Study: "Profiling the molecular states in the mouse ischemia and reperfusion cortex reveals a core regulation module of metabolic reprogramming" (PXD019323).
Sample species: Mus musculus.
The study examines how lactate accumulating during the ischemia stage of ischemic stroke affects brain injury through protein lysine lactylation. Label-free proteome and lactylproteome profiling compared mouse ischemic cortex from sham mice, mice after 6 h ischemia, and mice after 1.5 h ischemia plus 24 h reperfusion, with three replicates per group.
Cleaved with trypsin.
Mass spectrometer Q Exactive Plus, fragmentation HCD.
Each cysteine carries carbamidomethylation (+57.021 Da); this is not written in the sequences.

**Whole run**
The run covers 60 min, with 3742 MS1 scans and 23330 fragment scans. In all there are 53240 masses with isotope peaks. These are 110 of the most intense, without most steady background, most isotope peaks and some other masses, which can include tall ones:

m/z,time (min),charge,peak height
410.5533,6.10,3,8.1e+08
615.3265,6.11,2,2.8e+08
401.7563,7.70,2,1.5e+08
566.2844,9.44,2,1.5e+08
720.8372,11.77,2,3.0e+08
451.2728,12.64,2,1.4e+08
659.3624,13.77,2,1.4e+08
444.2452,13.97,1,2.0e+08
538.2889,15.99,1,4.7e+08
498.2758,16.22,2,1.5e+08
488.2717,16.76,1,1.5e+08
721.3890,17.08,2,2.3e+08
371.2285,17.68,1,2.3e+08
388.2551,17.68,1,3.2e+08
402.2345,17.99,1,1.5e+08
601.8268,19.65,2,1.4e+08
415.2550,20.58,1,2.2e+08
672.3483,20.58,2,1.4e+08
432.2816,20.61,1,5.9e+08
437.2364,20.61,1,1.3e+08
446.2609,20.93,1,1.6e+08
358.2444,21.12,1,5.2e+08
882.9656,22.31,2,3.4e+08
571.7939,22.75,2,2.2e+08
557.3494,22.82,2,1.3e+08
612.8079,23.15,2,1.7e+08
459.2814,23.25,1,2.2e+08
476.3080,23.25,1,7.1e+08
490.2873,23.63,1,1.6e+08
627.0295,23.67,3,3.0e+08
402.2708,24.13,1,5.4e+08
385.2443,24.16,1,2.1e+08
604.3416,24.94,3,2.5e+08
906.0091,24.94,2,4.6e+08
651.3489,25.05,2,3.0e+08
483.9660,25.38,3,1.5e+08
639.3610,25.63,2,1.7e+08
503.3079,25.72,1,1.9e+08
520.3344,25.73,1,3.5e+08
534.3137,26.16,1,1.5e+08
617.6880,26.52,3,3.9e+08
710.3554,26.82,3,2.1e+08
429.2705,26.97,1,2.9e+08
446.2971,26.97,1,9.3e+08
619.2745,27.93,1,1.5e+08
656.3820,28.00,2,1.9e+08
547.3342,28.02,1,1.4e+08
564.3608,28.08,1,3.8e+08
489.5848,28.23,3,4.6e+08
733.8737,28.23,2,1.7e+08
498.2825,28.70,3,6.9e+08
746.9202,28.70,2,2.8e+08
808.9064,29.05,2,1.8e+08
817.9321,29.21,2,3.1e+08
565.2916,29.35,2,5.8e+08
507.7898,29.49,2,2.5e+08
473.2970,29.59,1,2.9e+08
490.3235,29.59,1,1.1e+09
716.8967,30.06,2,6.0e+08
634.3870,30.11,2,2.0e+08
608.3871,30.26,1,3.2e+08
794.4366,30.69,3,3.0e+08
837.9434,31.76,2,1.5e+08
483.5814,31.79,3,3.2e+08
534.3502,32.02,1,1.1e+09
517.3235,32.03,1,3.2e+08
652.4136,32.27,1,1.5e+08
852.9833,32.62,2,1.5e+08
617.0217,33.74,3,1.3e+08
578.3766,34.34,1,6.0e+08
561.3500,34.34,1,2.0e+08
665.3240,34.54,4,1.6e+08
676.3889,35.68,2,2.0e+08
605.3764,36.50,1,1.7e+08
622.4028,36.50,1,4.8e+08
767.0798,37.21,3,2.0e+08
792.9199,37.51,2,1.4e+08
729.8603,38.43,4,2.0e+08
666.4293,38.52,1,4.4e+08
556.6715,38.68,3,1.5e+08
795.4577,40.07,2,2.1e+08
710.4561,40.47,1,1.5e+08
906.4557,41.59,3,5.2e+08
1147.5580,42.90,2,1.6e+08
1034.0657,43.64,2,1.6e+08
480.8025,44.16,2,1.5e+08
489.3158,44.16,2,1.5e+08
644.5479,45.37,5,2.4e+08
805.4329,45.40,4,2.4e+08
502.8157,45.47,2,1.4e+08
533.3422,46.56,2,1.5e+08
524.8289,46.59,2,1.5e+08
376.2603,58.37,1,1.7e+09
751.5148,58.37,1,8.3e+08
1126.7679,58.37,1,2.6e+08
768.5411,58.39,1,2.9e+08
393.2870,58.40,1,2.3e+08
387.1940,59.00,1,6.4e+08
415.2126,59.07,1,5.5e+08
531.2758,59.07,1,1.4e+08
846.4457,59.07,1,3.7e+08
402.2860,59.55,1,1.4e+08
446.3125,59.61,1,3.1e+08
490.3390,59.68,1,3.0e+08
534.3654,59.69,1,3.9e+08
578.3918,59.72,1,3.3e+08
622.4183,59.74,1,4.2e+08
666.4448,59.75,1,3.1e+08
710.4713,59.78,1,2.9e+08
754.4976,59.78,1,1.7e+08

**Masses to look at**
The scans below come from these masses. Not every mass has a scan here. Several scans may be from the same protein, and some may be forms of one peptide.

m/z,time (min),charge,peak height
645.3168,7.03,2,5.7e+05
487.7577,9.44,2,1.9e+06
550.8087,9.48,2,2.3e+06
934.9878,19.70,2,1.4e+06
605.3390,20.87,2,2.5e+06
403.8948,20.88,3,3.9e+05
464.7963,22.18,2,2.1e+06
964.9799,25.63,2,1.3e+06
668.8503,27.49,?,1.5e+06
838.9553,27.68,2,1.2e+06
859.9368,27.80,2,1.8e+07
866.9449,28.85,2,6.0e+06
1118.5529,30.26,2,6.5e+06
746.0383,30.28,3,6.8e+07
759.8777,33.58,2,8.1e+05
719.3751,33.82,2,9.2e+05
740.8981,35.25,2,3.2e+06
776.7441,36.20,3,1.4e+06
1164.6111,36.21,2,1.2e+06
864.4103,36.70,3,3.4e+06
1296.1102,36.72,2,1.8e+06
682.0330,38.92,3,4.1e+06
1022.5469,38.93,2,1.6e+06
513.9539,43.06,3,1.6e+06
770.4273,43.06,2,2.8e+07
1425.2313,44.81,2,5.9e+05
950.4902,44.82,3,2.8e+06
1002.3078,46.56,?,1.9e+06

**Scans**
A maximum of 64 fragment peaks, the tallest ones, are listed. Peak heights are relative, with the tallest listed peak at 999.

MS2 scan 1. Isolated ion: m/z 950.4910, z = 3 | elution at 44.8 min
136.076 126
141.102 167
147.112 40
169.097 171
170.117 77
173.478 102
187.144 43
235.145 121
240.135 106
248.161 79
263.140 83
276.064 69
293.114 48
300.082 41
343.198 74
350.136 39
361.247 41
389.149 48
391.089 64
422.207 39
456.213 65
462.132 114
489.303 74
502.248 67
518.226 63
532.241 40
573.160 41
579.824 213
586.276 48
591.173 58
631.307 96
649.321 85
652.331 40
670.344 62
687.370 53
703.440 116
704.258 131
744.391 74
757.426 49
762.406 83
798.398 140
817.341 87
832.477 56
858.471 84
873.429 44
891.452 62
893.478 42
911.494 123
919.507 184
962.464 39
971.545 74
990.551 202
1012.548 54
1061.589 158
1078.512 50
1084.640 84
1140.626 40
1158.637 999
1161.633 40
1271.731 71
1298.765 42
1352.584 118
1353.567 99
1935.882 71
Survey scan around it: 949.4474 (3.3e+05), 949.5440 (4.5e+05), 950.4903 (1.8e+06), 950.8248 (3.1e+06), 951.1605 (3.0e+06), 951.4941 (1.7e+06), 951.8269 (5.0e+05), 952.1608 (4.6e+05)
Peak assignments:
| m/z | ion |
|---|---|
| 147.112 | y1 |
| 248.161 | y2 |
| 361.247 | y3 |
| 489.303 | y4 |
| 703.440 | y5 |
| 832.477 | y6 |
| 919.507 | y7 |
| 990.551 | y8 |
| 1061.589 | y9 |
| 1158.637 | y10 |
| 579.824 | y10²⁺ |
| 1271.731 | y11 |
| 263.140 | b2 |
| 649.321 | b6 |
| 762.406 | b7 |
| 891.452 | b8 |
| 1352.584 | b12 |
| 1140.626 | y10-H2O |
| 518.226 | b5-H2O |
| 631.307 | b6-H2O |
| 744.391 | b7-H2O |
| 873.429 | b8-H2O |
| 235.145 | a2 |
| 141.102 | int PA-CO |
| 169.097 | int PA |
| 240.135 | int PAA |
| 276.064 | int DC |
| 293.114 | int YE |
| 343.198 | int K[hydroxyisobutyryl]Q |
| 350.136 | int YEG |
| 389.149 | int CDI |
| 456.213 | int PAASE |
| 462.132 | int ADCD |
| 670.344 | int PAASEK[hydroxyisobutyryl] |
| 136.076 | immonium Y |
Match: VYEGSILEADCDILIPAASEK[hydroxyisobutyryl]QLTK
Assignment confidence: highly likely
Close rivals: -
Protein: Glutamate dehydrogenase 1, mitochondrial (Glud1, P26443)

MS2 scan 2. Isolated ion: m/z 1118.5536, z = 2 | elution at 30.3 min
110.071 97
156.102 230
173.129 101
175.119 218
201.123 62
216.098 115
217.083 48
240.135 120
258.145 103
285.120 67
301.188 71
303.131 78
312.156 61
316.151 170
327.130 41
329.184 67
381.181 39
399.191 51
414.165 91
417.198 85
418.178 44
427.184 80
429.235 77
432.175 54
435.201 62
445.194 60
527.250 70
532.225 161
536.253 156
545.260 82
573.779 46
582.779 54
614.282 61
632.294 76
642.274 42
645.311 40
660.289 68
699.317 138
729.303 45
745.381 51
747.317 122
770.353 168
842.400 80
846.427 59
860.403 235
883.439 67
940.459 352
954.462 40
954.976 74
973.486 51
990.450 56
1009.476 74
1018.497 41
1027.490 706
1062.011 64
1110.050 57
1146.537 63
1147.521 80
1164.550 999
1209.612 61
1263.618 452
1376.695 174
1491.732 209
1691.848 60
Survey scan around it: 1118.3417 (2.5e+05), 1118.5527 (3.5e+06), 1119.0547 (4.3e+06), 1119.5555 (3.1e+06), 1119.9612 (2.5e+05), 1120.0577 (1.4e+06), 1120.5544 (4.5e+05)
Peak assignments:
| m/z | ion |
|---|---|
| 175.119 | y1 |
| 435.201 | y3 |
| 536.253 | y4 |
| 699.317 | y5 |
| 770.353 | y6 |
| 883.439 | y7 |
| 940.459 | y8 |
| 1027.490 | y9 |
| 1164.550 | y10 |
| 582.779 | y10²⁺ |
| 1263.618 | y11 |
| 1376.695 | y12 |
| 1491.732 | y13 |
| 1691.848 | y14 |
| 846.427 | y14²⁺ |
| 954.462 | y16²⁺ |
| 1018.497 | y18²⁺ |
| 1062.011 | y19²⁺ |
| 201.123 | b2 |
| 258.145 | b3 |
| 329.184 | b4 |
| 545.260 | b6 |
| 745.381 | b7 |
| 860.403 | b8 |
| 973.486 | b9 |
| 1209.612 | b11 |
| 418.178 | y3-NH3 |
| 1009.476 | y9-H2O |
| 1146.537 | y10-H2O |
| 1147.521 | y10-NH3 |
| 573.779 | y10-H2O²⁺ |
| 240.135 | b3-H2O |
| 527.250 | b6-H2O |
| 842.400 | b8-H2O |
| 173.129 | a2 |
| 301.188 | a4 |
| 1110.050 | p-NH3²⁺ |
| 216.098 | int SGA |
| 217.083 | int SE |
| 303.131 | int SGAS |
| 316.151 | int K[Lactyl]D |
| 399.191 | int SEK[Lactyl]-H2O |
| 417.198 | int SEK[Lactyl] |
| 427.184 | int EK[Lactyl]D-H2O |
| 429.235 | int K[Lactyl]DI |
| 445.194 | int EK[Lactyl]D |
| 532.225 | int SEK[Lactyl]D |
| 110.071 | immonium H |
Match: ISGASEK[Lactyl]DIVHSGLAYTMER
Assignment confidence: highly likely
Close rivals: -
Protein: Glutamate dehydrogenase 1, mitochondrial (Glud1, P26443)

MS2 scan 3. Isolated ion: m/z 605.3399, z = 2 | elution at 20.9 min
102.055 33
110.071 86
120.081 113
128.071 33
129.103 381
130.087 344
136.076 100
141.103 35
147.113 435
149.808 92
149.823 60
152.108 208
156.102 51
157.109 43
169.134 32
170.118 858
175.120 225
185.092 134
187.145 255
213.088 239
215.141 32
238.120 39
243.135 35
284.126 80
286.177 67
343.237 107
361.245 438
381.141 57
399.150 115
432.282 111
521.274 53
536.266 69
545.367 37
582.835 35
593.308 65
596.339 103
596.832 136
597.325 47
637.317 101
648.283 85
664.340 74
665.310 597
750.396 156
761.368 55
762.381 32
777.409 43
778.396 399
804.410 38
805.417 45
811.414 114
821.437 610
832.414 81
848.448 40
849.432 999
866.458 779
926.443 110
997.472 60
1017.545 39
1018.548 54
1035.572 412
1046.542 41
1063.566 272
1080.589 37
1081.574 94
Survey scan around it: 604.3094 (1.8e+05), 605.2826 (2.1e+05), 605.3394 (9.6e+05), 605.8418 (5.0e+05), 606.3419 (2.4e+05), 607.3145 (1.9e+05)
Peak assignments:
| m/z | ion |
|---|---|
| 147.113 | y1 |
| 361.245 | y2 |
| 432.282 | y3 |
| 545.367 | y4 |
| 536.266 | b4 |
| 665.310 | b5 |
| 778.396 | b6 |
| 849.432 | b7 |
| 1063.566 | b8 |
| 129.103 | y1-H2O |
| 130.087 | y1-NH3 |
| 343.237 | y2-H2O |
| 648.283 | b5-NH3 |
| 761.368 | b6-NH3 |
| 1046.542 | b8-NH3 |
| 637.317 | a5 |
| 750.396 | a6 |
| 821.437 | a7 |
| 1035.572 | a8 |
| 596.339 | p-H2O²⁺ |
| 215.141 | int EL-CO |
| 243.135 | int EL |
| 286.177 | int AK[hydroxyisobutyryl] |
| 102.055 | immonium E |
| 120.081 | immonium F |
Match: RFTMELAK[hydroxyisobutyryl]K
Assignment confidence: highly likely
Close rivals: -
Protein: Glutamate dehydrogenase 1, mitochondrial (Glud1, P26443)

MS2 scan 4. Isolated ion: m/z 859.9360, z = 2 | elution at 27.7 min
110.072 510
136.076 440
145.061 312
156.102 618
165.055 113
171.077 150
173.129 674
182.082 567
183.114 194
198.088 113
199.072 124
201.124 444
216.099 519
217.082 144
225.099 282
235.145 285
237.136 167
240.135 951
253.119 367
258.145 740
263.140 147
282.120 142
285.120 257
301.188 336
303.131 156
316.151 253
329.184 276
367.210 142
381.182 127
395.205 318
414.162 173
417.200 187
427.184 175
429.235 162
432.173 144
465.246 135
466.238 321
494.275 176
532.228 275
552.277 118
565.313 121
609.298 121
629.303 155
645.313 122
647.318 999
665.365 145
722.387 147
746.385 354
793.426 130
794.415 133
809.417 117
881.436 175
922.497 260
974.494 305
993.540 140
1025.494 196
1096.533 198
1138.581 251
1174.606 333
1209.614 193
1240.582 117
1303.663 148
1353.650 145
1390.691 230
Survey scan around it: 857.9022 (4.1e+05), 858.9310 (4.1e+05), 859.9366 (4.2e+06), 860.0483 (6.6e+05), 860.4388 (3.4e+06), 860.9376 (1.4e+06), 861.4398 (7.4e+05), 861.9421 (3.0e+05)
Compared with scan 2, the neutral mass is about 517.24 Da lighter. The peaks in common include scan 2's b2, b3, b4 and b11. Moved by the same mass: scan 2's y5 to 182.082 (y1 here), y6 to 253.119 (y2 here), y10 to 647.318 (y6 here), y11 to 746.385 (y7 here), y13 to 974.494 (y9 here).
Peak assignments:
| m/z | ion |
|---|---|
| 182.082 | y1 |
| 253.119 | y2 |
| 647.318 | y6 |
| 746.385 | y7 |
| 974.494 | y9 |
| 1174.606 | y10 |
| 1303.663 | y11 |
| 1390.691 | y12 |
| 201.124 | b2 |
| 258.145 | b3 |
| 329.184 | b4 |
| 1209.614 | b11 |
| 629.303 | y6-H2O |
| 183.114 | b2-H2O |
| 240.135 | b3-H2O |
| 173.129 | a2 |
| 301.188 | a4 |
| 145.061 | int SG |
| 198.088 | int SGA-H2O |
| 199.072 | int SE-H2O |
| 216.099 | int SGA |
| 217.082 | int SE |
| 225.099 | int HS |
| 237.136 | int VH |
| 282.120 | int HSG |
| 303.131 | int SGAS |
| 316.151 | int K[Lactyl]D |
| 395.205 | int HSGL |
| 417.200 | int SEK[Lactyl] |
| 429.235 | int K[Lactyl]DI |
| 465.246 | int DIVH |
| 532.228 | int SEK[Lactyl]D |
| 110.072 | immonium H |
| 136.076 | immonium Y |
Match: ISGASEK[Lactyl]DIVHSGLAY
Assignment confidence: highly likely
Close rivals: -
Protein: Glutamate dehydrogenase 1, mitochondrial (Glud1, P26443)

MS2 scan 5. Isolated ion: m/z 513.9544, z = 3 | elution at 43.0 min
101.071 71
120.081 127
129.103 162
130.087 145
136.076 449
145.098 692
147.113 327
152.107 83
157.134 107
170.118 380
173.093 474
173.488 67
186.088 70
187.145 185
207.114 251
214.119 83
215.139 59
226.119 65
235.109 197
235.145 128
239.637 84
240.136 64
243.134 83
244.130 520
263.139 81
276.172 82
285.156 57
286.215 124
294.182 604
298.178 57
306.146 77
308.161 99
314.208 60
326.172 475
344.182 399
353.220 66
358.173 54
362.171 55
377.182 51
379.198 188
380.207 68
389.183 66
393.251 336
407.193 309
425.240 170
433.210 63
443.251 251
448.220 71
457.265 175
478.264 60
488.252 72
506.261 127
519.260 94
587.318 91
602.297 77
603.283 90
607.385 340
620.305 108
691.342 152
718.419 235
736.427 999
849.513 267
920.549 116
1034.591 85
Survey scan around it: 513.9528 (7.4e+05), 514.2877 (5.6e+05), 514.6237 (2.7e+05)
Peak assignments:
| m/z | ion |
|---|---|
| 147.113 | y1 |
| 294.182 | y2 |
| 393.251 | y3 |
| 607.385 | y4 |
| 736.427 | y5 |
| 849.513 | y6 |
| 920.549 | y7 |
| 1034.591 | y8 |
| 173.093 | b2 |
| 244.130 | b3 |
| 407.193 | b4 |
| 506.261 | b5 |
| 620.305 | b6 |
| 691.342 | b7 |
| 129.103 | y1-H2O |
| 130.087 | y1-NH3 |
| 276.172 | y2-H2O |
| 718.419 | y5-H2O |
| 226.119 | b3-H2O |
| 389.183 | b4-H2O |
| 488.252 | b5-H2O |
| 602.297 | b6-H2O |
| 603.283 | b6-NH3 |
| 145.098 | a2 |
| 379.198 | a4 |
| 478.264 | a5 |
| 186.088 | int NA |
| 207.114 | int AY-CO |
| 214.119 | int VN |
| 215.139 | int IE-CO |
| 235.109 | int AY |
| 235.145 | int YV-CO |
| 243.134 | int IE |
| 263.139 | int YV |
| 285.156 | int VNA |
| 286.215 | int K[hydroxyisobutyryl]V-CO |
| 306.146 | int AAY |
| 314.208 | int K[hydroxyisobutyryl]V |
| 326.172 | int EK[hydroxyisobutyryl]-H2O |
| 344.182 | int EK[hydroxyisobutyryl] |
| 377.182 | int YVN |
| 425.240 | int EK[hydroxyisobutyryl]V-H2O |
| 443.251 | int EK[hydroxyisobutyryl]V |
| 448.220 | int AYVN |
| 457.265 | int IEK[hydroxyisobutyryl] |
| 120.081 | immonium F |
| 136.076 | immonium Y |
Match: TAAYVNAIEK[hydroxyisobutyryl]VFK
Assignment confidence: highly likely
Close rivals: -
Protein: Glutamate dehydrogenase 1, mitochondrial (Glud1, P26443)

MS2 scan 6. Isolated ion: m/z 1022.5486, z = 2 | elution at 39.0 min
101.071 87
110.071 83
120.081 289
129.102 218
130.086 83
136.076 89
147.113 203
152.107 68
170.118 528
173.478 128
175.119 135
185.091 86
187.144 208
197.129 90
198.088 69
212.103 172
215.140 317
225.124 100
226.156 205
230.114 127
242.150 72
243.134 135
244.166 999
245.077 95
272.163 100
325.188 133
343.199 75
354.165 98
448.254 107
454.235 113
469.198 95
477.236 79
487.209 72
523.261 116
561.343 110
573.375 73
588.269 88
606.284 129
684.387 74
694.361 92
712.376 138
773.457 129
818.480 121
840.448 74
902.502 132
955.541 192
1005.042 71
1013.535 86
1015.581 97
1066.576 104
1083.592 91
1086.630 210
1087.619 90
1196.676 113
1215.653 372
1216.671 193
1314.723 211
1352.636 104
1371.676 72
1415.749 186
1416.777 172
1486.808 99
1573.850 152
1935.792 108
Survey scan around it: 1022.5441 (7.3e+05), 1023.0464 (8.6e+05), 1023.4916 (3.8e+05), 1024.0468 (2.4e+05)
Peak assignments:
| m/z | ion |
|---|---|
| 147.113 | y1 |
| 244.166 | y2 |
| 448.254 | y4 |
| 561.343 | y5 |
| 818.480 | y8 |
| 955.541 | y9 |
| 1083.592 | y10 |
| 1196.676 | y11 |
| 243.134 | b2 |
| 487.209 | b4 |
| 129.102 | y1-H2O |
| 130.086 | y1-NH3 |
| 226.156 | y2-H2O |
| 1066.576 | y10-NH3 |
| 225.124 | b2-H2O |
| 354.165 | b3-H2O |
| 469.198 | b4-H2O |
| 1352.636 | b11-H2O |
| 215.140 | a2 |
| 1013.535 | p-H2O²⁺ |
| 477.236 | int DFK[hydroxyisobutyryl] |
| 101.071 | immonium Q |
| 110.071 | immonium H |
| 120.081 | immonium F |
Match: ELEDFK[hydroxyisobutyryl]LQHGSILGFPK
Assignment confidence: highly likely
Close rivals: -
Protein: Glutamate dehydrogenase 1, mitochondrial (Glud1, P26443)

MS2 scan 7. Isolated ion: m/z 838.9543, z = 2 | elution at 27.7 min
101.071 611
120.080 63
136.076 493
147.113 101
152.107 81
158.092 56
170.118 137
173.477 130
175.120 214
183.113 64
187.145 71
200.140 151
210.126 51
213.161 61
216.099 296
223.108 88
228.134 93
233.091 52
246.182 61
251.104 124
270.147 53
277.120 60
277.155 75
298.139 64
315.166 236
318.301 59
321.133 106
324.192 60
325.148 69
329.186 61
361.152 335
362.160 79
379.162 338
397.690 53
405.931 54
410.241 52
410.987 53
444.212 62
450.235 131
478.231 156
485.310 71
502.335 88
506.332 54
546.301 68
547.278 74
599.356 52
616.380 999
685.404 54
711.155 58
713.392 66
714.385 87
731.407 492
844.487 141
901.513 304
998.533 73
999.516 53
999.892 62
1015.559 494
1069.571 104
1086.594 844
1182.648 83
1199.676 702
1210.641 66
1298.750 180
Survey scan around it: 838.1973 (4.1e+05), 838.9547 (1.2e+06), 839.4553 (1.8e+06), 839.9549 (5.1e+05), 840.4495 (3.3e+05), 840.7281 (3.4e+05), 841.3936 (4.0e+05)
Peak assignments:
| m/z | ion |
|---|---|
| 175.120 | y1 |
| 502.335 | y3 |
| 616.380 | y4 |
| 731.407 | y5 |
| 844.487 | y6 |
| 901.513 | y7 |
| 1015.559 | y8 |
| 1086.594 | y9 |
| 1199.676 | y10 |
| 1298.750 | y11 |
| 251.104 | b2 |
| 379.162 | b3 |
| 478.231 | b4 |
| 158.092 | y1-NH3 |
| 485.310 | y3-NH3 |
| 599.356 | y4-NH3 |
| 713.392 | y5-H2O |
| 714.385 | y5-NH3 |
| 998.533 | y8-NH3 |
| 1069.571 | y9-NH3 |
| 1182.648 | y10-NH3 |
| 233.091 | b2-H2O |
| 361.152 | b3-H2O |
| 223.108 | a2 |
| 450.235 | a4 |
| 200.140 | int QV-CO |
| 213.161 | int VL |
| 216.099 | int SQ |
| 228.134 | int QV |
| 315.166 | int SQV |
| 444.212 | int DNK[hydroxyisobutyryl] |
| 101.071 | immonium Q |
| 136.076 | immonium Y |
Match: YSQVLANGLDNK[hydroxyisobutyryl]LR
Assignment confidence: highly likely
Close rivals: -
Protein: Small ribosomal subunit protein uS13 (Rps18, P62270)

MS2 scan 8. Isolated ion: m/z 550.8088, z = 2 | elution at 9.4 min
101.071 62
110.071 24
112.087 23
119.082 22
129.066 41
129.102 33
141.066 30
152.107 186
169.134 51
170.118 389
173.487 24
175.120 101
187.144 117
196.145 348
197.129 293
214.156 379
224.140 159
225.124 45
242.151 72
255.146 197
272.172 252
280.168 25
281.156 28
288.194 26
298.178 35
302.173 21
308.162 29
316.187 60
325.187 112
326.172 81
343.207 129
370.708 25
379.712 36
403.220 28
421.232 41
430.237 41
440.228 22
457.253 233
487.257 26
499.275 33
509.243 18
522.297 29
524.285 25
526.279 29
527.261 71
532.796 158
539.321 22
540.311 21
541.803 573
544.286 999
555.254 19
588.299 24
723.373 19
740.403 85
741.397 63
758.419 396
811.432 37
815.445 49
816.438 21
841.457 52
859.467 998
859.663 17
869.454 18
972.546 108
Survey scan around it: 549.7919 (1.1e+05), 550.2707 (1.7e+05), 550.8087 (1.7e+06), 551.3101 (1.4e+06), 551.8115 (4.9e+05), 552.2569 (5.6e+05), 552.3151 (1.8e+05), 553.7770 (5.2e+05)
Peak assignments:
| m/z | ion |
|---|---|
| 175.120 | y1 |
| 272.172 | y2 |
| 343.207 | y3 |
| 457.253 | y4 |
| 544.286 | y5 |
| 859.467 | y7 |
| 430.237 | y7²⁺ |
| 972.546 | y8 |
| 242.151 | b2 |
| 255.146 | y2-NH3 |
| 440.228 | y4-NH3 |
| 526.279 | y5-H2O |
| 527.261 | y5-NH3 |
| 741.397 | y6-NH3 |
| 841.457 | y7-H2O |
| 421.232 | y7-H2O²⁺ |
| 224.140 | b2-H2O |
| 225.124 | b2-NH3 |
| 325.187 | b3-H2O |
| 326.172 | b3-NH3 |
| 539.321 | b4-H2O |
| 740.403 | b6-H2O |
| 811.432 | b7-H2O |
| 101.071 | a1 |
| 214.156 | a2 |
| 541.803 | p-H2O²⁺ |
| 288.194 | int TK[hydroxyisobutyryl]-CO |
| 298.178 | int TK[hydroxyisobutyryl]-H2O |
| 302.173 | int K[hydroxyisobutyryl]S |
| 316.187 | int TK[hydroxyisobutyryl] |
| 403.220 | int TK[hydroxyisobutyryl]S |
| 112.087 | immonium R-NH3 |
Match: QLTK[hydroxyisobutyryl]SNAPR
Assignment confidence: highly likely
Close rivals: -
Protein: Glutamate dehydrogenase 1, mitochondrial (Glud1, P26443)

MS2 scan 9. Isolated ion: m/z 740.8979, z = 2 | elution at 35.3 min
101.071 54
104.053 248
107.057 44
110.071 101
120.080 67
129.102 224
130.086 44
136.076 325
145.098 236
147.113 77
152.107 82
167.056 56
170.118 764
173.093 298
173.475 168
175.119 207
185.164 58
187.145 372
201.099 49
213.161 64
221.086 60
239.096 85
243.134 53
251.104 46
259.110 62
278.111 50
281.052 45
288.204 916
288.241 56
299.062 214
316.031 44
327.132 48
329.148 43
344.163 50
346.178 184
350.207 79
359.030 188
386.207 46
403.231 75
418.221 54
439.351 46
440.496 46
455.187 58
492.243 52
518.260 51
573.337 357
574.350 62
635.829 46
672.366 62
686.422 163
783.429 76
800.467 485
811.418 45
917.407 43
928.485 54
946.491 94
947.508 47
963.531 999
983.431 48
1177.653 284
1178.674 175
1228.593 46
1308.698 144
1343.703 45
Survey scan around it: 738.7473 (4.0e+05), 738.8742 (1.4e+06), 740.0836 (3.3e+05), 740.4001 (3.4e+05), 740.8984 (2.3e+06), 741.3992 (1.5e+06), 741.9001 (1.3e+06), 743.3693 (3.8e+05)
Peak assignments:
| m/z | ion |
|---|---|
| 175.119 | y1 |
| 288.204 | y2 |
| 403.231 | y3 |
| 573.337 | y5 |
| 686.422 | y6 |
| 800.467 | y7 |
| 963.531 | y8 |
| 1177.653 | y9 |
| 1308.698 | y10 |
| 173.093 | b2 |
| 518.260 | b4 |
| 386.207 | y3-NH3 |
| 783.429 | y7-NH3 |
| 946.491 | y8-NH3 |
| 145.098 | a2 |
| 346.178 | int MK[hydroxyisobutyryl] |
| 492.243 | int K[hydroxyisobutyryl]YN |
| 104.053 | immonium M |
| 136.076 | immonium Y |
Match: TAMK[hydroxyisobutyryl]YNLGLDLR
Assignment confidence: highly likely
Close rivals: -
Protein: Glutamate dehydrogenase 1, mitochondrial (Glud1, P26443)

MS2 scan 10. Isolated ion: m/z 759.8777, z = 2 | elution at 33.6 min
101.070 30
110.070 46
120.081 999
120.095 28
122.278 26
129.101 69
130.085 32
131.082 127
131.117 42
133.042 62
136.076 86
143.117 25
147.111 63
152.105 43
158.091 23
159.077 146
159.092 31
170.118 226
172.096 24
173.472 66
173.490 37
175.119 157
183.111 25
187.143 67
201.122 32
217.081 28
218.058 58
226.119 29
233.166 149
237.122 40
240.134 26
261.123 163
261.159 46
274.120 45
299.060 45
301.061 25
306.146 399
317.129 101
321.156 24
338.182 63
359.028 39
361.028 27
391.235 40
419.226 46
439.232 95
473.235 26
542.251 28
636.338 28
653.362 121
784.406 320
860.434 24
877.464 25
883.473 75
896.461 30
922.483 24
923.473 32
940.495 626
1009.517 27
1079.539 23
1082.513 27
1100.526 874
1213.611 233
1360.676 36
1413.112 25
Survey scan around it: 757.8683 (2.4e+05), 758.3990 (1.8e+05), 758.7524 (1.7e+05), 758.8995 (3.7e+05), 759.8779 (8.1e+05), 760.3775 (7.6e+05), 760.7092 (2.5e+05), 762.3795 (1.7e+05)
Peak assignments:
| m/z | ion |
|---|---|
| 175.119 | y1 |
| 338.182 | y2 |
| 439.232 | y3 |
| 653.362 | y4 |
| 784.406 | y5 |
| 883.473 | y6 |
| 940.495 | y7 |
| 1100.526 | y8 |
| 1213.611 | y9 |
| 1360.676 | y10 |
| 159.077 | b2 |
| 306.146 | b3 |
| 419.226 | b4 |
| 158.091 | y1-NH3 |
| 321.156 | y2-NH3 |
| 636.338 | y4-NH3 |
| 922.483 | y7-H2O |
| 923.473 | y7-NH3 |
| 1082.513 | y8-H2O |
| 542.251 | y8-NH3²⁺ |
| 131.082 | a2 |
| 391.235 | a4 |
| 218.058 | int CG |
| 233.166 | int FL-CO |
| 261.159 | int FL |
| 274.120 | int LC |
| 317.129 | int CGV |
| 120.081 | immonium F |
| 133.042 | immonium C(cam) |
| 136.076 | immonium Y |
Match: SAFLCGVMK[hydroxyisobutyryl]TYR
Assignment confidence: highly likely
Close rivals: -
Protein: Heterogeneous nuclear ribonucleoprotein Q (Syncrip, Q7TMK9)

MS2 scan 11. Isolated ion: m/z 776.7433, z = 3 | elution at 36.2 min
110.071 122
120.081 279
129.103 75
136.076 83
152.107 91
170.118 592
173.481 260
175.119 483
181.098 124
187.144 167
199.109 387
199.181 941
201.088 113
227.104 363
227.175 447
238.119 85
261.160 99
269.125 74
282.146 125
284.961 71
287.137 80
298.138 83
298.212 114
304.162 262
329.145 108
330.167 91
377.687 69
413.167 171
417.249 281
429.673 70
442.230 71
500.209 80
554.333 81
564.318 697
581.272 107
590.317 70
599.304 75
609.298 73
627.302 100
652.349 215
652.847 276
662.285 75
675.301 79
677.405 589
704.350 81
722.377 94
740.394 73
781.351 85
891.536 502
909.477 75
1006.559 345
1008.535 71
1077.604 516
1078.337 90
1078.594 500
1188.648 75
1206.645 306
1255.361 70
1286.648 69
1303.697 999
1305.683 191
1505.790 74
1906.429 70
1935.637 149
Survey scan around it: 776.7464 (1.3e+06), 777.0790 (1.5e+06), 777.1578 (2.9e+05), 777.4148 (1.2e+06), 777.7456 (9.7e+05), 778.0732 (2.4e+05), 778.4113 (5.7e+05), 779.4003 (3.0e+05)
Peak assignments:
| m/z | ion |
|---|---|
| 175.119 | y1 |
| 304.162 | y2 |
| 417.249 | y3 |
| 564.318 | y4 |
| 677.405 | y5 |
| 891.536 | y6 |
| 1006.559 | y7 |
| 1077.604 | y8 |
| 1206.645 | y9 |
| 1303.697 | y10 |
| 652.349 | y10²⁺ |
| 1505.790 | y12 |
| 227.175 | b2 |
| 298.212 | b3 |
| 287.137 | y2-NH3 |
| 1188.648 | y9-H2O |
| 1286.648 | y10-NH3 |
| 199.181 | a2 |
| 181.098 | int PT-H2O |
| 199.109 | int PT |
| 201.088 | int AE |
| 227.104 | int PE |
| 261.160 | int IF |
| 269.125 | int NGP |
| 329.145 | int AEGA |
| 330.167 | int DK[hydroxyisobutyryl] |
| 413.167 | int PEAD |
| 590.317 | int DK[hydroxyisobutyryl]IF |
| 627.302 | int PEADK[hydroxyisobutyryl] |
| 120.081 | immonium F |
| 652.847 | y10²⁺ 13C |
Match: IIAEGANGPTTPEADK[hydroxyisobutyryl]IFLER
Assignment confidence: highly likely
Close rivals: -
Protein: Glutamate dehydrogenase 1, mitochondrial (Glud1, P26443)

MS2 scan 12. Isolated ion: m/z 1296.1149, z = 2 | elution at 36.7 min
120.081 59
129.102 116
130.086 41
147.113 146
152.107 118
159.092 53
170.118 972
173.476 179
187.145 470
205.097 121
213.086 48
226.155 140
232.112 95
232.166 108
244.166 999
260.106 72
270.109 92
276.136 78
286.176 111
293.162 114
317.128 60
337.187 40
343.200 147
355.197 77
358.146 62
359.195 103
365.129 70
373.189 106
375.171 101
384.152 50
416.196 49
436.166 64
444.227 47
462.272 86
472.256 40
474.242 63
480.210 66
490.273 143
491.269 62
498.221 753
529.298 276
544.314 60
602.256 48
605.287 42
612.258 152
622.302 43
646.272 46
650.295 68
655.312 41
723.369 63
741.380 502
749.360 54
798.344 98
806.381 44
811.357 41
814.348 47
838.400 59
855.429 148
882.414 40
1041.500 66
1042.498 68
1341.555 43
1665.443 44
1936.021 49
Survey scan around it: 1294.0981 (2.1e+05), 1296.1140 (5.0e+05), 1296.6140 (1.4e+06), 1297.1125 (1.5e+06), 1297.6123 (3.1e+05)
Peak assignments:
| m/z | ion |
|---|---|
| 147.113 | y1 |
| 244.166 | y2 |
| 359.195 | y3 |
| 529.298 | y5 |
| 741.380 | y7 |
| 855.429 | y8 |
| 1041.500 | y9 |
| 205.097 | b2 |
| 276.136 | b3 |
| 490.273 | b4 |
| 650.295 | b5 |
| 749.360 | b6 |
| 806.381 | b7 |
| 129.102 | y1-H2O |
| 130.086 | y1-NH3 |
| 226.155 | y2-H2O |
| 723.369 | y7-H2O |
| 838.400 | y8-NH3 |
| 472.256 | b4-H2O |
| 462.272 | a4 |
| 622.302 | a5 |
| 270.109 | int PDG |
| 317.128 | int CVG |
| 343.200 | int GAK[hydroxyisobutyryl] |
| 384.152 | int NPDG |
| 416.196 | int CVGV |
| 444.227 | int GSIW |
| 474.242 | int K[hydroxyisobutyryl]CV |
| 498.221 | int PDGID |
| 120.081 | immonium F |
| 159.092 | immonium W |
| 1042.498 | y9 13C |
Match: FGAK[hydroxyisobutyryl]CVGVGESDGSIWNPDGIDPK
Assignment confidence: highly likely
Close rivals: -
Protein: Glutamate dehydrogenase 1, mitochondrial (Glud1, P26443)

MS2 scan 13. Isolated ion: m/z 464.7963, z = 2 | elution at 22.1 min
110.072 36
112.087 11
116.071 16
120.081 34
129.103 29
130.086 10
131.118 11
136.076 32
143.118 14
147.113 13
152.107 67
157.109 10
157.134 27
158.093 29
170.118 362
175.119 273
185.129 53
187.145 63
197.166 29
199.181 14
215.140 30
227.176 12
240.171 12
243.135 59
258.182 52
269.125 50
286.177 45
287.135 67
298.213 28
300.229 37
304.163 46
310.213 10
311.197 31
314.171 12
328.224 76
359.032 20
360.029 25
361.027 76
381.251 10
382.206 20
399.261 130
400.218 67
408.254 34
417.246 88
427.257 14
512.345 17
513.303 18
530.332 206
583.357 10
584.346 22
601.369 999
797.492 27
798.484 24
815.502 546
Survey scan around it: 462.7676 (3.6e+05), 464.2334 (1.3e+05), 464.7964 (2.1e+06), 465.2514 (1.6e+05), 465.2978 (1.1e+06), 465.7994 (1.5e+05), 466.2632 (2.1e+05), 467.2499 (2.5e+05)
Peak assignments:
| m/z | ion |
|---|---|
| 175.119 | y1 |
| 304.163 | y2 |
| 417.246 | y3 |
| 530.332 | y4 |
| 601.369 | y5 |
| 815.502 | y6 |
| 408.254 | y6²⁺ |
| 328.224 | b2 |
| 399.261 | b3 |
| 512.345 | b4 |
| 157.109 | y1-H2O |
| 158.093 | y1-NH3 |
| 287.135 | y2-NH3 |
| 400.218 | y3-NH3 |
| 513.303 | y4-NH3 |
| 583.357 | y5-H2O |
| 584.346 | y5-NH3 |
| 797.492 | y6-H2O |
| 310.213 | b2-H2O |
| 311.197 | b2-NH3 |
| 381.251 | b3-H2O |
| 300.229 | a2 |
| 157.134 | int AL-CO |
| 185.129 | int AL |
| 199.181 | int LL-CO |
| 215.140 | int LE-CO |
| 227.176 | int LL |
| 243.135 | int LE |
| 258.182 | int K[hydroxyisobutyryl]A-CO |
| 286.177 | int K[hydroxyisobutyryl]A |
| 298.213 | int ALL |
| 427.257 | int ALLE |
| 112.087 | immonium R-NH3 |
Match: IK[hydroxyisobutyryl]ALLER
Assignment confidence: highly likely
Close rivals: -
Protein: Heterogeneous nuclear ribonucleoprotein Q (Syncrip, Q7TMK9)

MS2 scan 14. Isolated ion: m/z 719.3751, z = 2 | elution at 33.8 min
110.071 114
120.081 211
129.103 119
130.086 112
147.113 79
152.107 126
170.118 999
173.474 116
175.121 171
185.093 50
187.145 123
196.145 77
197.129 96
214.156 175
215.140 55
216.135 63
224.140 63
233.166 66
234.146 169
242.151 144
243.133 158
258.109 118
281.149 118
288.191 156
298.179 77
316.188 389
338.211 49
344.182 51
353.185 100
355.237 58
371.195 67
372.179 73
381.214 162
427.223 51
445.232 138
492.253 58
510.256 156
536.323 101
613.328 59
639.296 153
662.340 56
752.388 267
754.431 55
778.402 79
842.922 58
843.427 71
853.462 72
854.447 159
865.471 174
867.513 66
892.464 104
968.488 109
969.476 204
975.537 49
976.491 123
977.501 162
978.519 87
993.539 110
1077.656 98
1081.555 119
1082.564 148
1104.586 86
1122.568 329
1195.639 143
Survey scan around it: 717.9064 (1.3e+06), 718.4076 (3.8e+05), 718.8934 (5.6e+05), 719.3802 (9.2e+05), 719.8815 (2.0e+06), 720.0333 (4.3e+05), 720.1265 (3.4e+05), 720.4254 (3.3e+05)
Peak assignments:
| m/z | ion |
|---|---|
| 147.113 | y1 |
| 234.146 | y2 |
| 381.214 | y3 |
| 510.256 | y4 |
| 639.296 | y5 |
| 752.388 | y6 |
| 865.471 | y7 |
| 993.539 | y8 |
| 1122.568 | y9 |
| 316.188 | b2 |
| 445.232 | b3 |
| 129.103 | y1-H2O |
| 130.086 | y1-NH3 |
| 216.135 | y2-H2O |
| 492.253 | y4-H2O |
| 976.491 | y8-NH3 |
| 298.179 | b2-H2O |
| 427.223 | b3-H2O |
| 288.191 | a2 |
| 353.185 | int EQI-H2O |
| 355.237 | int QIL |
| 371.195 | int EQI |
| 372.179 | int LEE |
| 120.081 | immonium F |
Match: TK[hydroxyisobutyryl]EQILEEFSK
Assignment confidence: highly likely
Close rivals: -
Protein: Heterogeneous nuclear ribonucleoprotein Q (Syncrip, Q7TMK9)

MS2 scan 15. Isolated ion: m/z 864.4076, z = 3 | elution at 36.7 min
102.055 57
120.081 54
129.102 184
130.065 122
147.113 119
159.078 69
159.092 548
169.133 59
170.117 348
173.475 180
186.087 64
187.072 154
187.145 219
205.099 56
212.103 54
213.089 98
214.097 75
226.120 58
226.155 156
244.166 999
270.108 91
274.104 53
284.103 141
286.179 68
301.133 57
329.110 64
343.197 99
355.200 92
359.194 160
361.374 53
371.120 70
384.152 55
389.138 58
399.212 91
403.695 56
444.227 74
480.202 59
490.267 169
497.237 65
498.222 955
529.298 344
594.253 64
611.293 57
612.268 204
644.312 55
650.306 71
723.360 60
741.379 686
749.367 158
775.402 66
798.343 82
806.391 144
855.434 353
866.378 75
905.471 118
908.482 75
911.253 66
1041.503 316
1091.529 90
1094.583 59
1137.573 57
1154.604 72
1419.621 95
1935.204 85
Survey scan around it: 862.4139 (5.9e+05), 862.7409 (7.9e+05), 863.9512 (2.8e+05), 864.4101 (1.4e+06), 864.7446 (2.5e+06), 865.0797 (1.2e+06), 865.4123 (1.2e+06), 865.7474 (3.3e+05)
Same neutral mass as scan 12, at another charge and at about the same time. Recurring here: that scan's b7, y1, y2, y3, y5, y7, y8 and y9.
Peak assignments:
| m/z | ion |
|---|---|
| 147.113 | y1 |
| 244.166 | y2 |
| 359.194 | y3 |
| 529.298 | y5 |
| 741.379 | y7 |
| 855.434 | y8 |
| 1041.503 | y9 |
| 1154.604 | y10 |
| 205.099 | b2 |
| 490.267 | b4 |
| 650.306 | b5 |
| 749.367 | b6 |
| 806.391 | b7 |
| 403.695 | b7²⁺ |
| 905.471 | b8 |
| 1091.529 | b10 |
| 129.102 | y1-H2O |
| 226.155 | y2-H2O |
| 723.360 | y7-H2O |
| 1137.573 | y10-NH3 |
| 444.227 | b8-H2O²⁺ |
| 1419.621 | b14-H2O |
| 159.078 | int GE-CO |
| 187.072 | int GE |
| 212.103 | int NP |
| 213.089 | int PD |
| 270.108 | int PDG |
| 274.104 | int GES |
| 286.179 | int AK[hydroxyisobutyryl] |
| 343.197 | int GAK[hydroxyisobutyryl] |
| 384.152 | int NPDG |
| 498.222 | int PDGID |
| 102.055 | immonium E |
| 120.081 | immonium F |
| 159.092 | immonium W |
Match: FGAK[hydroxyisobutyryl]CVGVGESDGSIWNPDGIDPK
Assignment confidence: highly likely
Close rivals: -
Protein: Glutamate dehydrogenase 1, mitochondrial (Glud1, P26443)

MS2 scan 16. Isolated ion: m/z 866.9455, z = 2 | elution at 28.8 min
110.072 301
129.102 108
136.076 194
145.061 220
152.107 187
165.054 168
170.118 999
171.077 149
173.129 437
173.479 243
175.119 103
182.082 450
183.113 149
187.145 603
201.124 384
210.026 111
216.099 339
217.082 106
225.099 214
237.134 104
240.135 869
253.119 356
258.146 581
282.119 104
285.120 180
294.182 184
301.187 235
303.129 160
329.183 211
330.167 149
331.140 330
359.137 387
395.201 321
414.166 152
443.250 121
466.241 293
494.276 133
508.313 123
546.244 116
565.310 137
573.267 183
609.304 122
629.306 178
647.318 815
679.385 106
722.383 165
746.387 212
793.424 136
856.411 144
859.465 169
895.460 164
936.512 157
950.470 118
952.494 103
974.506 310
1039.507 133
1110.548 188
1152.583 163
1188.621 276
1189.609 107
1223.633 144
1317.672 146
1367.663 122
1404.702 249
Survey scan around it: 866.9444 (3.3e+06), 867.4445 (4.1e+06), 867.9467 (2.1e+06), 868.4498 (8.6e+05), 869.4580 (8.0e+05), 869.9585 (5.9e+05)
Relative to scan 4, this peptide measures about 14.02 Da heavier. Shared peaks include that scan's b2, b3, b4, y1, y2, y6, y7 and y9. Shifted by that mass: that scan's b11 to 1223.633, y10 to 1188.621, y11 to 1317.672, y12 to 1404.702.
Peak assignments:
| m/z | ion |
|---|---|
| 182.082 | y1 |
| 253.119 | y2 |
| 647.318 | y6 |
| 746.387 | y7 |
| 859.465 | y8 |
| 974.506 | y9 |
| 1188.621 | y10 |
| 1317.672 | y11 |
| 1404.702 | y12 |
| 201.124 | b2 |
| 258.146 | b3 |
| 329.183 | b4 |
| 1223.633 | b11 |
| 629.306 | y6-H2O |
| 183.113 | b2-H2O |
| 240.135 | b3-H2O |
| 856.411 | b8-H2O |
| 173.129 | a2 |
| 301.187 | a4 |
| 145.061 | int SG |
| 216.099 | int SGA |
| 217.082 | int SE |
| 225.099 | int HS |
| 237.134 | int VH |
| 282.119 | int HSG |
| 303.129 | int SGAS |
| 330.167 | int K[hydroxyisobutyryl]D |
| 443.250 | int K[hydroxyisobutyryl]DI |
| 546.244 | int SEK[hydroxyisobutyryl]D |
| 110.072 | immonium H |
| 136.076 | immonium Y |
Match: ISGASEK[hydroxyisobutyryl]DIVHSGLAY
Assignment confidence: highly likely
Close rivals: -
Protein: Glutamate dehydrogenase 1, mitochondrial (Glud1, P26443)

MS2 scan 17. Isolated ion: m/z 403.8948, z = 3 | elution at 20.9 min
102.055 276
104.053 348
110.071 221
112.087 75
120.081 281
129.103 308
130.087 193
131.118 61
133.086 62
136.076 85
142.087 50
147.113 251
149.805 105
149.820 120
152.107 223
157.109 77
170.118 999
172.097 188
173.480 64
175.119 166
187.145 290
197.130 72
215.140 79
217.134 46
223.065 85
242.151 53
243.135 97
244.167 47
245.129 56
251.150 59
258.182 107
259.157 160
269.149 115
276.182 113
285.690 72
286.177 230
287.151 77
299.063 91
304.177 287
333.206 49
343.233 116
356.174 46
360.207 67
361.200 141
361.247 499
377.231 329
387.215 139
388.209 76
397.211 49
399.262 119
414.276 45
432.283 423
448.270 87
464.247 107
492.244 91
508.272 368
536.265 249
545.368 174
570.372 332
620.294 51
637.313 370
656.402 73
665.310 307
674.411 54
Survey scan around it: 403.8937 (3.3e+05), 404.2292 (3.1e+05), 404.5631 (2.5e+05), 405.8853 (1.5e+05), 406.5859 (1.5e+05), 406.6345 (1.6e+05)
The same neutral mass as scan 3, at another charge and at about the same time. Shared peaks include scan 3's b4, b5, y1, y2, y3 and y4.
Peak assignments:
| m/z | ion |
|---|---|
| 147.113 | y1 |
| 361.247 | y2 |
| 432.283 | y3 |
| 545.368 | y4 |
| 674.411 | y5 |
| 304.177 | b2 |
| 536.265 | b4 |
| 665.310 | b5 |
| 129.103 | y1-H2O |
| 130.087 | y1-NH3 |
| 343.233 | y2-H2O |
| 414.276 | y3-H2O |
| 656.402 | y5-H2O |
| 287.151 | b2-NH3 |
| 387.215 | b3-H2O |
| 276.182 | a2 |
| 377.231 | a3 |
| 508.272 | a4 |
| 637.313 | a5 |
| 399.262 | int LAK[hydroxyisobutyryl] |
| 102.055 | immonium E |
| 104.053 | immonium M |
| 112.087 | immonium R-NH3 |
| 120.081 | immonium F |
Match: RFTMELAK[hydroxyisobutyryl]K
Assignment confidence: highly likely
Close rivals: -
Protein: Glutamate dehydrogenase 1, mitochondrial (Glud1, P26443)

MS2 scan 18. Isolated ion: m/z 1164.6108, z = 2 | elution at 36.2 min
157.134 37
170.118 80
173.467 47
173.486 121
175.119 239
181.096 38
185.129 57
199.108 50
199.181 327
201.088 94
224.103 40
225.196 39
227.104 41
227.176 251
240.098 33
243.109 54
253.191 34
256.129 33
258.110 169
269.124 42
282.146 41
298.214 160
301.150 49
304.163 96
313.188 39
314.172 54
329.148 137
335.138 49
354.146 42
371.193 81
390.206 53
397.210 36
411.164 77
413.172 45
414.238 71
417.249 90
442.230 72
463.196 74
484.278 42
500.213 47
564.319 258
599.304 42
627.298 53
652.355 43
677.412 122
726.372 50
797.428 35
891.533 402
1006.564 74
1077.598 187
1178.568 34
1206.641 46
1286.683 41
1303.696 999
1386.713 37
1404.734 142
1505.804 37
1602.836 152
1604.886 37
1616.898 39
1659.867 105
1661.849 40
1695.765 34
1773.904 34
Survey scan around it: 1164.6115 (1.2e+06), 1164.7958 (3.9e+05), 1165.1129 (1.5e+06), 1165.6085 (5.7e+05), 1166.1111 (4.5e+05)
The same neutral mass as scan 11, in a different charge state and at about the same time. Recurring here: scan 11's y4, y6, y7, y8, y9, y10, y10²⁺ and y12.
Peak assignments:
| m/z | ion |
|---|---|
| 175.119 | y1 |
| 304.163 | y2 |
| 417.249 | y3 |
| 564.319 | y4 |
| 891.533 | y6 |
| 1006.564 | y7 |
| 1077.598 | y8 |
| 1206.641 | y9 |
| 1303.696 | y10 |
| 652.355 | y10²⁺ |
| 1404.734 | y11 |
| 1505.804 | y12 |
| 1602.836 | y13 |
| 1659.867 | y14 |
| 1773.904 | y15 |
| 227.176 | b2 |
| 298.214 | b3 |
| 484.278 | b5 |
| 726.372 | b8 |
| 1286.683 | y10-NH3 |
| 199.181 | a2 |
| 157.134 | int IA-CO |
| 181.096 | int PT-H2O |
| 185.129 | int IA |
| 199.108 | int PT |
| 201.088 | int AE |
| 227.104 | int PE |
| 240.098 | int AEG-H2O |
| 243.109 | int GAN |
| 256.129 | int GPT |
| 258.110 | int AEG |
| 269.124 | int NGP |
| 314.172 | int IAE |
| 329.148 | int AEGA |
| 371.193 | int IAEG |
| 390.206 | int FLE |
| 397.210 | int PTTP |
| 627.298 | int PEADK[hydroxyisobutyryl] |
Match: IIAEGANGPTTPEADK[hydroxyisobutyryl]IFLER
Assignment confidence: highly likely
Close rivals: -
Protein: Glutamate dehydrogenase 1, mitochondrial (Glud1, P26443)

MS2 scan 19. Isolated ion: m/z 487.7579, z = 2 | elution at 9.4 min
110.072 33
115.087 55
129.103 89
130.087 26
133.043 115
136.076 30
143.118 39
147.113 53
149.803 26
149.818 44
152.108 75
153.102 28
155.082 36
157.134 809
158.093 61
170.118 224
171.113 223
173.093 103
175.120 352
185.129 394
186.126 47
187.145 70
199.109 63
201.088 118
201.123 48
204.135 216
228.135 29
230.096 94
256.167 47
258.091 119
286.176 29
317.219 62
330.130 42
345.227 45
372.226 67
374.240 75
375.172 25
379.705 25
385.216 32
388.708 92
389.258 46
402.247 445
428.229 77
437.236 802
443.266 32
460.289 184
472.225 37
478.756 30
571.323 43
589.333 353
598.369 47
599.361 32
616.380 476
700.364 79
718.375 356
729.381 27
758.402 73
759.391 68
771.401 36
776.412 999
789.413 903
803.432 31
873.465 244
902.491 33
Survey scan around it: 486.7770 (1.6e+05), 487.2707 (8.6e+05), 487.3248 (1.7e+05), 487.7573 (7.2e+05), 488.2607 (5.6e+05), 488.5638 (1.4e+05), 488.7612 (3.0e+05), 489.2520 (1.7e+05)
Peak assignments:
| m/z | ion |
|---|---|
| 175.120 | y1 |
| 345.227 | y3 |
| 402.247 | y4 |
| 616.380 | y5 |
| 776.412 | y6 |
| 388.708 | y6²⁺ |
| 873.465 | y7 |
| 437.236 | y7²⁺ |
| 199.109 | b2 |
| 158.093 | y1-NH3 |
| 759.391 | y6-NH3 |
| 171.113 | a2 |
| 478.756 | p-H2O²⁺ |
| 228.135 | int GGI |
| 230.096 | int PC-CO |
| 258.091 | int PC |
| 375.172 | int CK[hydroxyisobutyryl] |
| 472.225 | int PCK[hydroxyisobutyryl] |
| 133.043 | immonium C(cam) |
Match: TPCK[hydroxyisobutyryl]GGIR
Assignment confidence: highly likely
Close rivals: -
Protein: Glutamate dehydrogenase 1, mitochondrial (Glud1, P26443)

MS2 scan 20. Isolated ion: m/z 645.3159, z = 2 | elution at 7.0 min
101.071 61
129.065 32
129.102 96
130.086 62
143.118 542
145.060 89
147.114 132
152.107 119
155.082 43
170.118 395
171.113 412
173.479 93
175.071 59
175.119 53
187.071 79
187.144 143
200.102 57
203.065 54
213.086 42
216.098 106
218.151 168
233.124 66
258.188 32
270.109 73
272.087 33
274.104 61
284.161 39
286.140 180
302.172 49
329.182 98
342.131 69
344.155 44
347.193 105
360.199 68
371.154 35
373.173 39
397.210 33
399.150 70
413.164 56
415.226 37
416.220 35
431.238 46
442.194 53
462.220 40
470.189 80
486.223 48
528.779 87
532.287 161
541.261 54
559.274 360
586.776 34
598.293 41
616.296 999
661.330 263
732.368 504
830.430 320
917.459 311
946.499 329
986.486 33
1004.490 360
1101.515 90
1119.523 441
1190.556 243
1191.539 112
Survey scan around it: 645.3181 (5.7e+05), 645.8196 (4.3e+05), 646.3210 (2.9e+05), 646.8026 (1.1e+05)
Peak assignments:
| m/z | ion |
|---|---|
| 147.114 | y1 |
| 218.151 | y2 |
| 347.193 | y3 |
| 462.220 | y4 |
| 559.274 | y5 |
| 616.296 | y6 |
| 830.430 | y7 |
| 917.459 | y8 |
| 1004.490 | y9 |
| 1119.523 | y10 |
| 1190.556 | y11 |
| 171.113 | b2 |
| 286.140 | b3 |
| 373.173 | b4 |
| 129.102 | y1-H2O |
| 130.086 | y1-NH3 |
| 329.182 | y3-H2O |
| 541.261 | y5-H2O |
| 986.486 | y9-H2O |
| 1101.515 | y10-H2O |
| 586.776 | y11-H2O²⁺ |
| 442.194 | b5-H2O |
| 143.118 | a2 |
| 155.082 | int GP |
| 175.071 | int SS |
| 187.071 | int AD |
| 203.065 | int DS |
| 213.086 | int PD |
| 270.109 | int GPD |
| 274.104 | int ADS |
| 284.161 | int SK[hydroxyisobutyryl]-H2O |
| 302.172 | int SK[hydroxyisobutyryl] |
| 342.131 | int PDE |
| 399.150 | int GPDE |
| 413.164 | int PDEA |
Match: VADSSK[hydroxyisobutyryl]GPDEAK
Assignment confidence: highly likely
Close rivals: -
Protein: Heterogeneous nuclear ribonucleoprotein Q (Syncrip, Q7TMK9)

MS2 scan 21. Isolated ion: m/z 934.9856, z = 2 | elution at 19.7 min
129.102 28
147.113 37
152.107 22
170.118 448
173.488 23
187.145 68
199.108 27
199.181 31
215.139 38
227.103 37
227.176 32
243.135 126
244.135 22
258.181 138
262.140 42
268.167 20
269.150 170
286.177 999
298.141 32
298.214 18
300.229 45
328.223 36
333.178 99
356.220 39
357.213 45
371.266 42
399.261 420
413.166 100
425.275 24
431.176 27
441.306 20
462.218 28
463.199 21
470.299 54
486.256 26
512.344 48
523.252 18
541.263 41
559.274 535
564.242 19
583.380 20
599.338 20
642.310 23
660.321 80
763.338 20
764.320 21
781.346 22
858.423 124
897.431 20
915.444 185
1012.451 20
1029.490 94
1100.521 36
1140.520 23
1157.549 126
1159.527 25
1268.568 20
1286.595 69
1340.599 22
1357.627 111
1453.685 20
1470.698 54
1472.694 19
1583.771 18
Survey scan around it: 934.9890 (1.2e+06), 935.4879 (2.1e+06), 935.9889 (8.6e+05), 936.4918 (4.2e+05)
Peak assignments:
| m/z | ion |
|---|---|
| 147.113 | y1 |
| 262.140 | y2 |
| 333.178 | y3 |
| 462.218 | y4 |
| 559.274 | y5 |
| 660.321 | y6 |
| 858.423 | y8 |
| 915.444 | y9 |
| 1029.490 | y10 |
| 1100.521 | y11 |
| 1157.549 | y12 |
| 1286.595 | y13 |
| 1357.627 | y14 |
| 1470.698 | y15 |
| 286.177 | b2 |
| 399.261 | b3 |
| 512.344 | b4 |
| 583.380 | b5 |
| 129.102 | y1-H2O |
| 541.263 | y5-H2O |
| 642.310 | y6-H2O |
| 897.431 | y9-H2O |
| 1012.451 | y10-NH3 |
| 1140.520 | y12-NH3 |
| 1268.568 | y13-H2O |
| 1340.599 | y14-NH3 |
| 1453.685 | y15-NH3 |
| 268.167 | b2-H2O |
| 269.150 | b2-NH3 |
| 258.181 | a2 |
| 371.266 | a3 |
| 199.108 | int PT |
| 199.181 | int II-CO |
| 227.103 | int PE |
| 227.176 | int II |
| 298.141 | int PEA |
| 298.214 | int IIA |
| 300.229 | int K[hydroxyisobutyryl]I-CO |
| 328.223 | int K[hydroxyisobutyryl]I |
| 413.166 | int PEAD |
| 441.306 | int K[hydroxyisobutyryl]II |
Match: AK[hydroxyisobutyryl]IIAEGANGPTTPEADK
Assignment confidence: highly likely
Close rivals: -
Protein: Glutamate dehydrogenase 1, mitochondrial (Glud1, P26443)

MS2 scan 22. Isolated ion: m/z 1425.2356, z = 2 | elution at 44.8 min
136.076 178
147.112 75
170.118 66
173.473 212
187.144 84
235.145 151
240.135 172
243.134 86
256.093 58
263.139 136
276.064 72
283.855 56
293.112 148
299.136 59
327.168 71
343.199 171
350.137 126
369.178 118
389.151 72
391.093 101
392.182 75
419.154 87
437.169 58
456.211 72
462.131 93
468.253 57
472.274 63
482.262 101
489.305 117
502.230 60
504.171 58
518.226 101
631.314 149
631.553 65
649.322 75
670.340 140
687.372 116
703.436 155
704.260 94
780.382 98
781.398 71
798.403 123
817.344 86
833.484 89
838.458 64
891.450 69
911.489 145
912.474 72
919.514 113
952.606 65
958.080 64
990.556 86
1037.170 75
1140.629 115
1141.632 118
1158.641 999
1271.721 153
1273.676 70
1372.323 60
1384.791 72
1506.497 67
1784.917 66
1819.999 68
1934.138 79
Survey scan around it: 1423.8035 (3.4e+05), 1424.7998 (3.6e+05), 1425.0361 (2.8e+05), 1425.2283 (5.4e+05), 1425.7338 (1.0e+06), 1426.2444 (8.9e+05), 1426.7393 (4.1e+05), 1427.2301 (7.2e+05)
The same neutral mass as scan 1, at another charge and at about the same time. Shared peaks include that scan's b8, y1, y4, y5, y7, y8, y10 and y11.
Peak assignments:
| m/z | ion |
|---|---|
| 147.112 | y1 |
| 489.305 | y4 |
| 703.436 | y5 |
| 919.514 | y7 |
| 990.556 | y8 |
| 1158.641 | y10 |
| 1271.721 | y11 |
| 1384.791 | y12 |
| 263.139 | b2 |
| 392.182 | b3 |
| 649.322 | b6 |
| 891.450 | b8 |
| 472.274 | y4-NH3 |
| 1140.629 | y10-H2O |
| 518.226 | b5-H2O |
| 631.314 | b6-H2O |
| 235.145 | a2 |
| 240.135 | int PAA |
| 243.134 | int LE |
| 276.064 | int DC |
| 293.112 | int YE |
| 327.168 | int PAAS |
| 343.199 | int K[hydroxyisobutyryl]Q |
| 350.137 | int YEG |
| 389.151 | int CDI |
| 391.093 | int DCD |
| 437.169 | int YEGS |
| 456.211 | int PAASE |
| 462.131 | int ADCD |
| 670.340 | int PAASEK[hydroxyisobutyryl] |
| 136.076 | immonium Y |
| 1141.632 | y10-H2O 13C |
Match: VYEGSILEADCDILIPAASEK[hydroxyisobutyryl]QLTK
Assignment confidence: highly likely
Close rivals: -
Protein: Glutamate dehydrogenase 1, mitochondrial (Glud1, P26443)

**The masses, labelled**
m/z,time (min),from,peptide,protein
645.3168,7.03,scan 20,VADSSK[hydroxyisobutyryl]GPDEAK,Syncrip
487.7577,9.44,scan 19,TPCK[hydroxyisobutyryl]GGIR,Glud1
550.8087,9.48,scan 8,QLTK[hydroxyisobutyryl]SNAPR,Glud1
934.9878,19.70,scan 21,AK[hydroxyisobutyryl]IIAEGANGPTTPEADK,Glud1
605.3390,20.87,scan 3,RFTMELAK[hydroxyisobutyryl]K,Glud1
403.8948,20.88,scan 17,RFTMELAK[hydroxyisobutyryl]K,Glud1
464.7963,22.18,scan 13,IK[hydroxyisobutyryl]ALLER,Syncrip
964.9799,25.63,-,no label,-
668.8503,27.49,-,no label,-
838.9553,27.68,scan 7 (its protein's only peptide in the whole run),YSQVLANGLDNK[hydroxyisobutyryl]LR,Rps18 (rests on one peptide)
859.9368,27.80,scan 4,ISGASEK[Lactyl]DIVHSGLAY,Glud1
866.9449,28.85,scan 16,ISGASEK[hydroxyisobutyryl]DIVHSGLAY,Glud1
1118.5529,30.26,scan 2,ISGASEK[Lactyl]DIVHSGLAYTMER,Glud1
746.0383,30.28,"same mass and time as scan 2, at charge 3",ISGASEK[Lactyl]DIVHSGLAYTMER,Glud1
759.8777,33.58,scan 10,SAFLCGVMK[hydroxyisobutyryl]TYR,Syncrip
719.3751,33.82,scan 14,TK[hydroxyisobutyryl]EQILEEFSK,Syncrip
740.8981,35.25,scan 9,TAMK[hydroxyisobutyryl]YNLGLDLR,Glud1
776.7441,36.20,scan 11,IIAEGANGPTTPEADK[hydroxyisobutyryl]IFLER,Glud1
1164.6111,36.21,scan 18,IIAEGANGPTTPEADK[hydroxyisobutyryl]IFLER,Glud1
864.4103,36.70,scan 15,FGAK[hydroxyisobutyryl]CVGVGESDGSIWNPDGIDPK,Glud1
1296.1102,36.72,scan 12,FGAK[hydroxyisobutyryl]CVGVGESDGSIWNPDGIDPK,Glud1
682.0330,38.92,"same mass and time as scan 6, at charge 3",ELEDFK[hydroxyisobutyryl]LQHGSILGFPK,Glud1
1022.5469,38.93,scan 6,ELEDFK[hydroxyisobutyryl]LQHGSILGFPK,Glud1
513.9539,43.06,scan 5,TAAYVNAIEK[hydroxyisobutyryl]VFK,Glud1
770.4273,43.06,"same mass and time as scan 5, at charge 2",TAAYVNAIEK[hydroxyisobutyryl]VFK,Glud1
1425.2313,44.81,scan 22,VYEGSILEADCDILIPAASEK[hydroxyisobutyryl]QLTK,Glud1
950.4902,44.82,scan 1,VYEGSILEADCDILIPAASEK[hydroxyisobutyryl]QLTK,Glud1
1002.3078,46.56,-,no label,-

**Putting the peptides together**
- Scans 1, 2, 3, 4, 5, 6, 8, 9, 11, 12, 15, 16, 17, 18, 19, 21 and 22: 12 peptides of Glutamate dehydrogenase 1, mitochondrial (Glud1, P26443). These scans cover residues 144-151, 204-212, 323-363, 366-395, 398-420, 497-516 and 524-548 of its 558 residues.
- Scans 10, 13, 14 and 20: 4 peptides of Heterogeneous nuclear ribonucleoprotein Q (Syncrip, Q7TMK9). These scans cover residues 92-103, 112-130 and 255-265 of its 623 residues.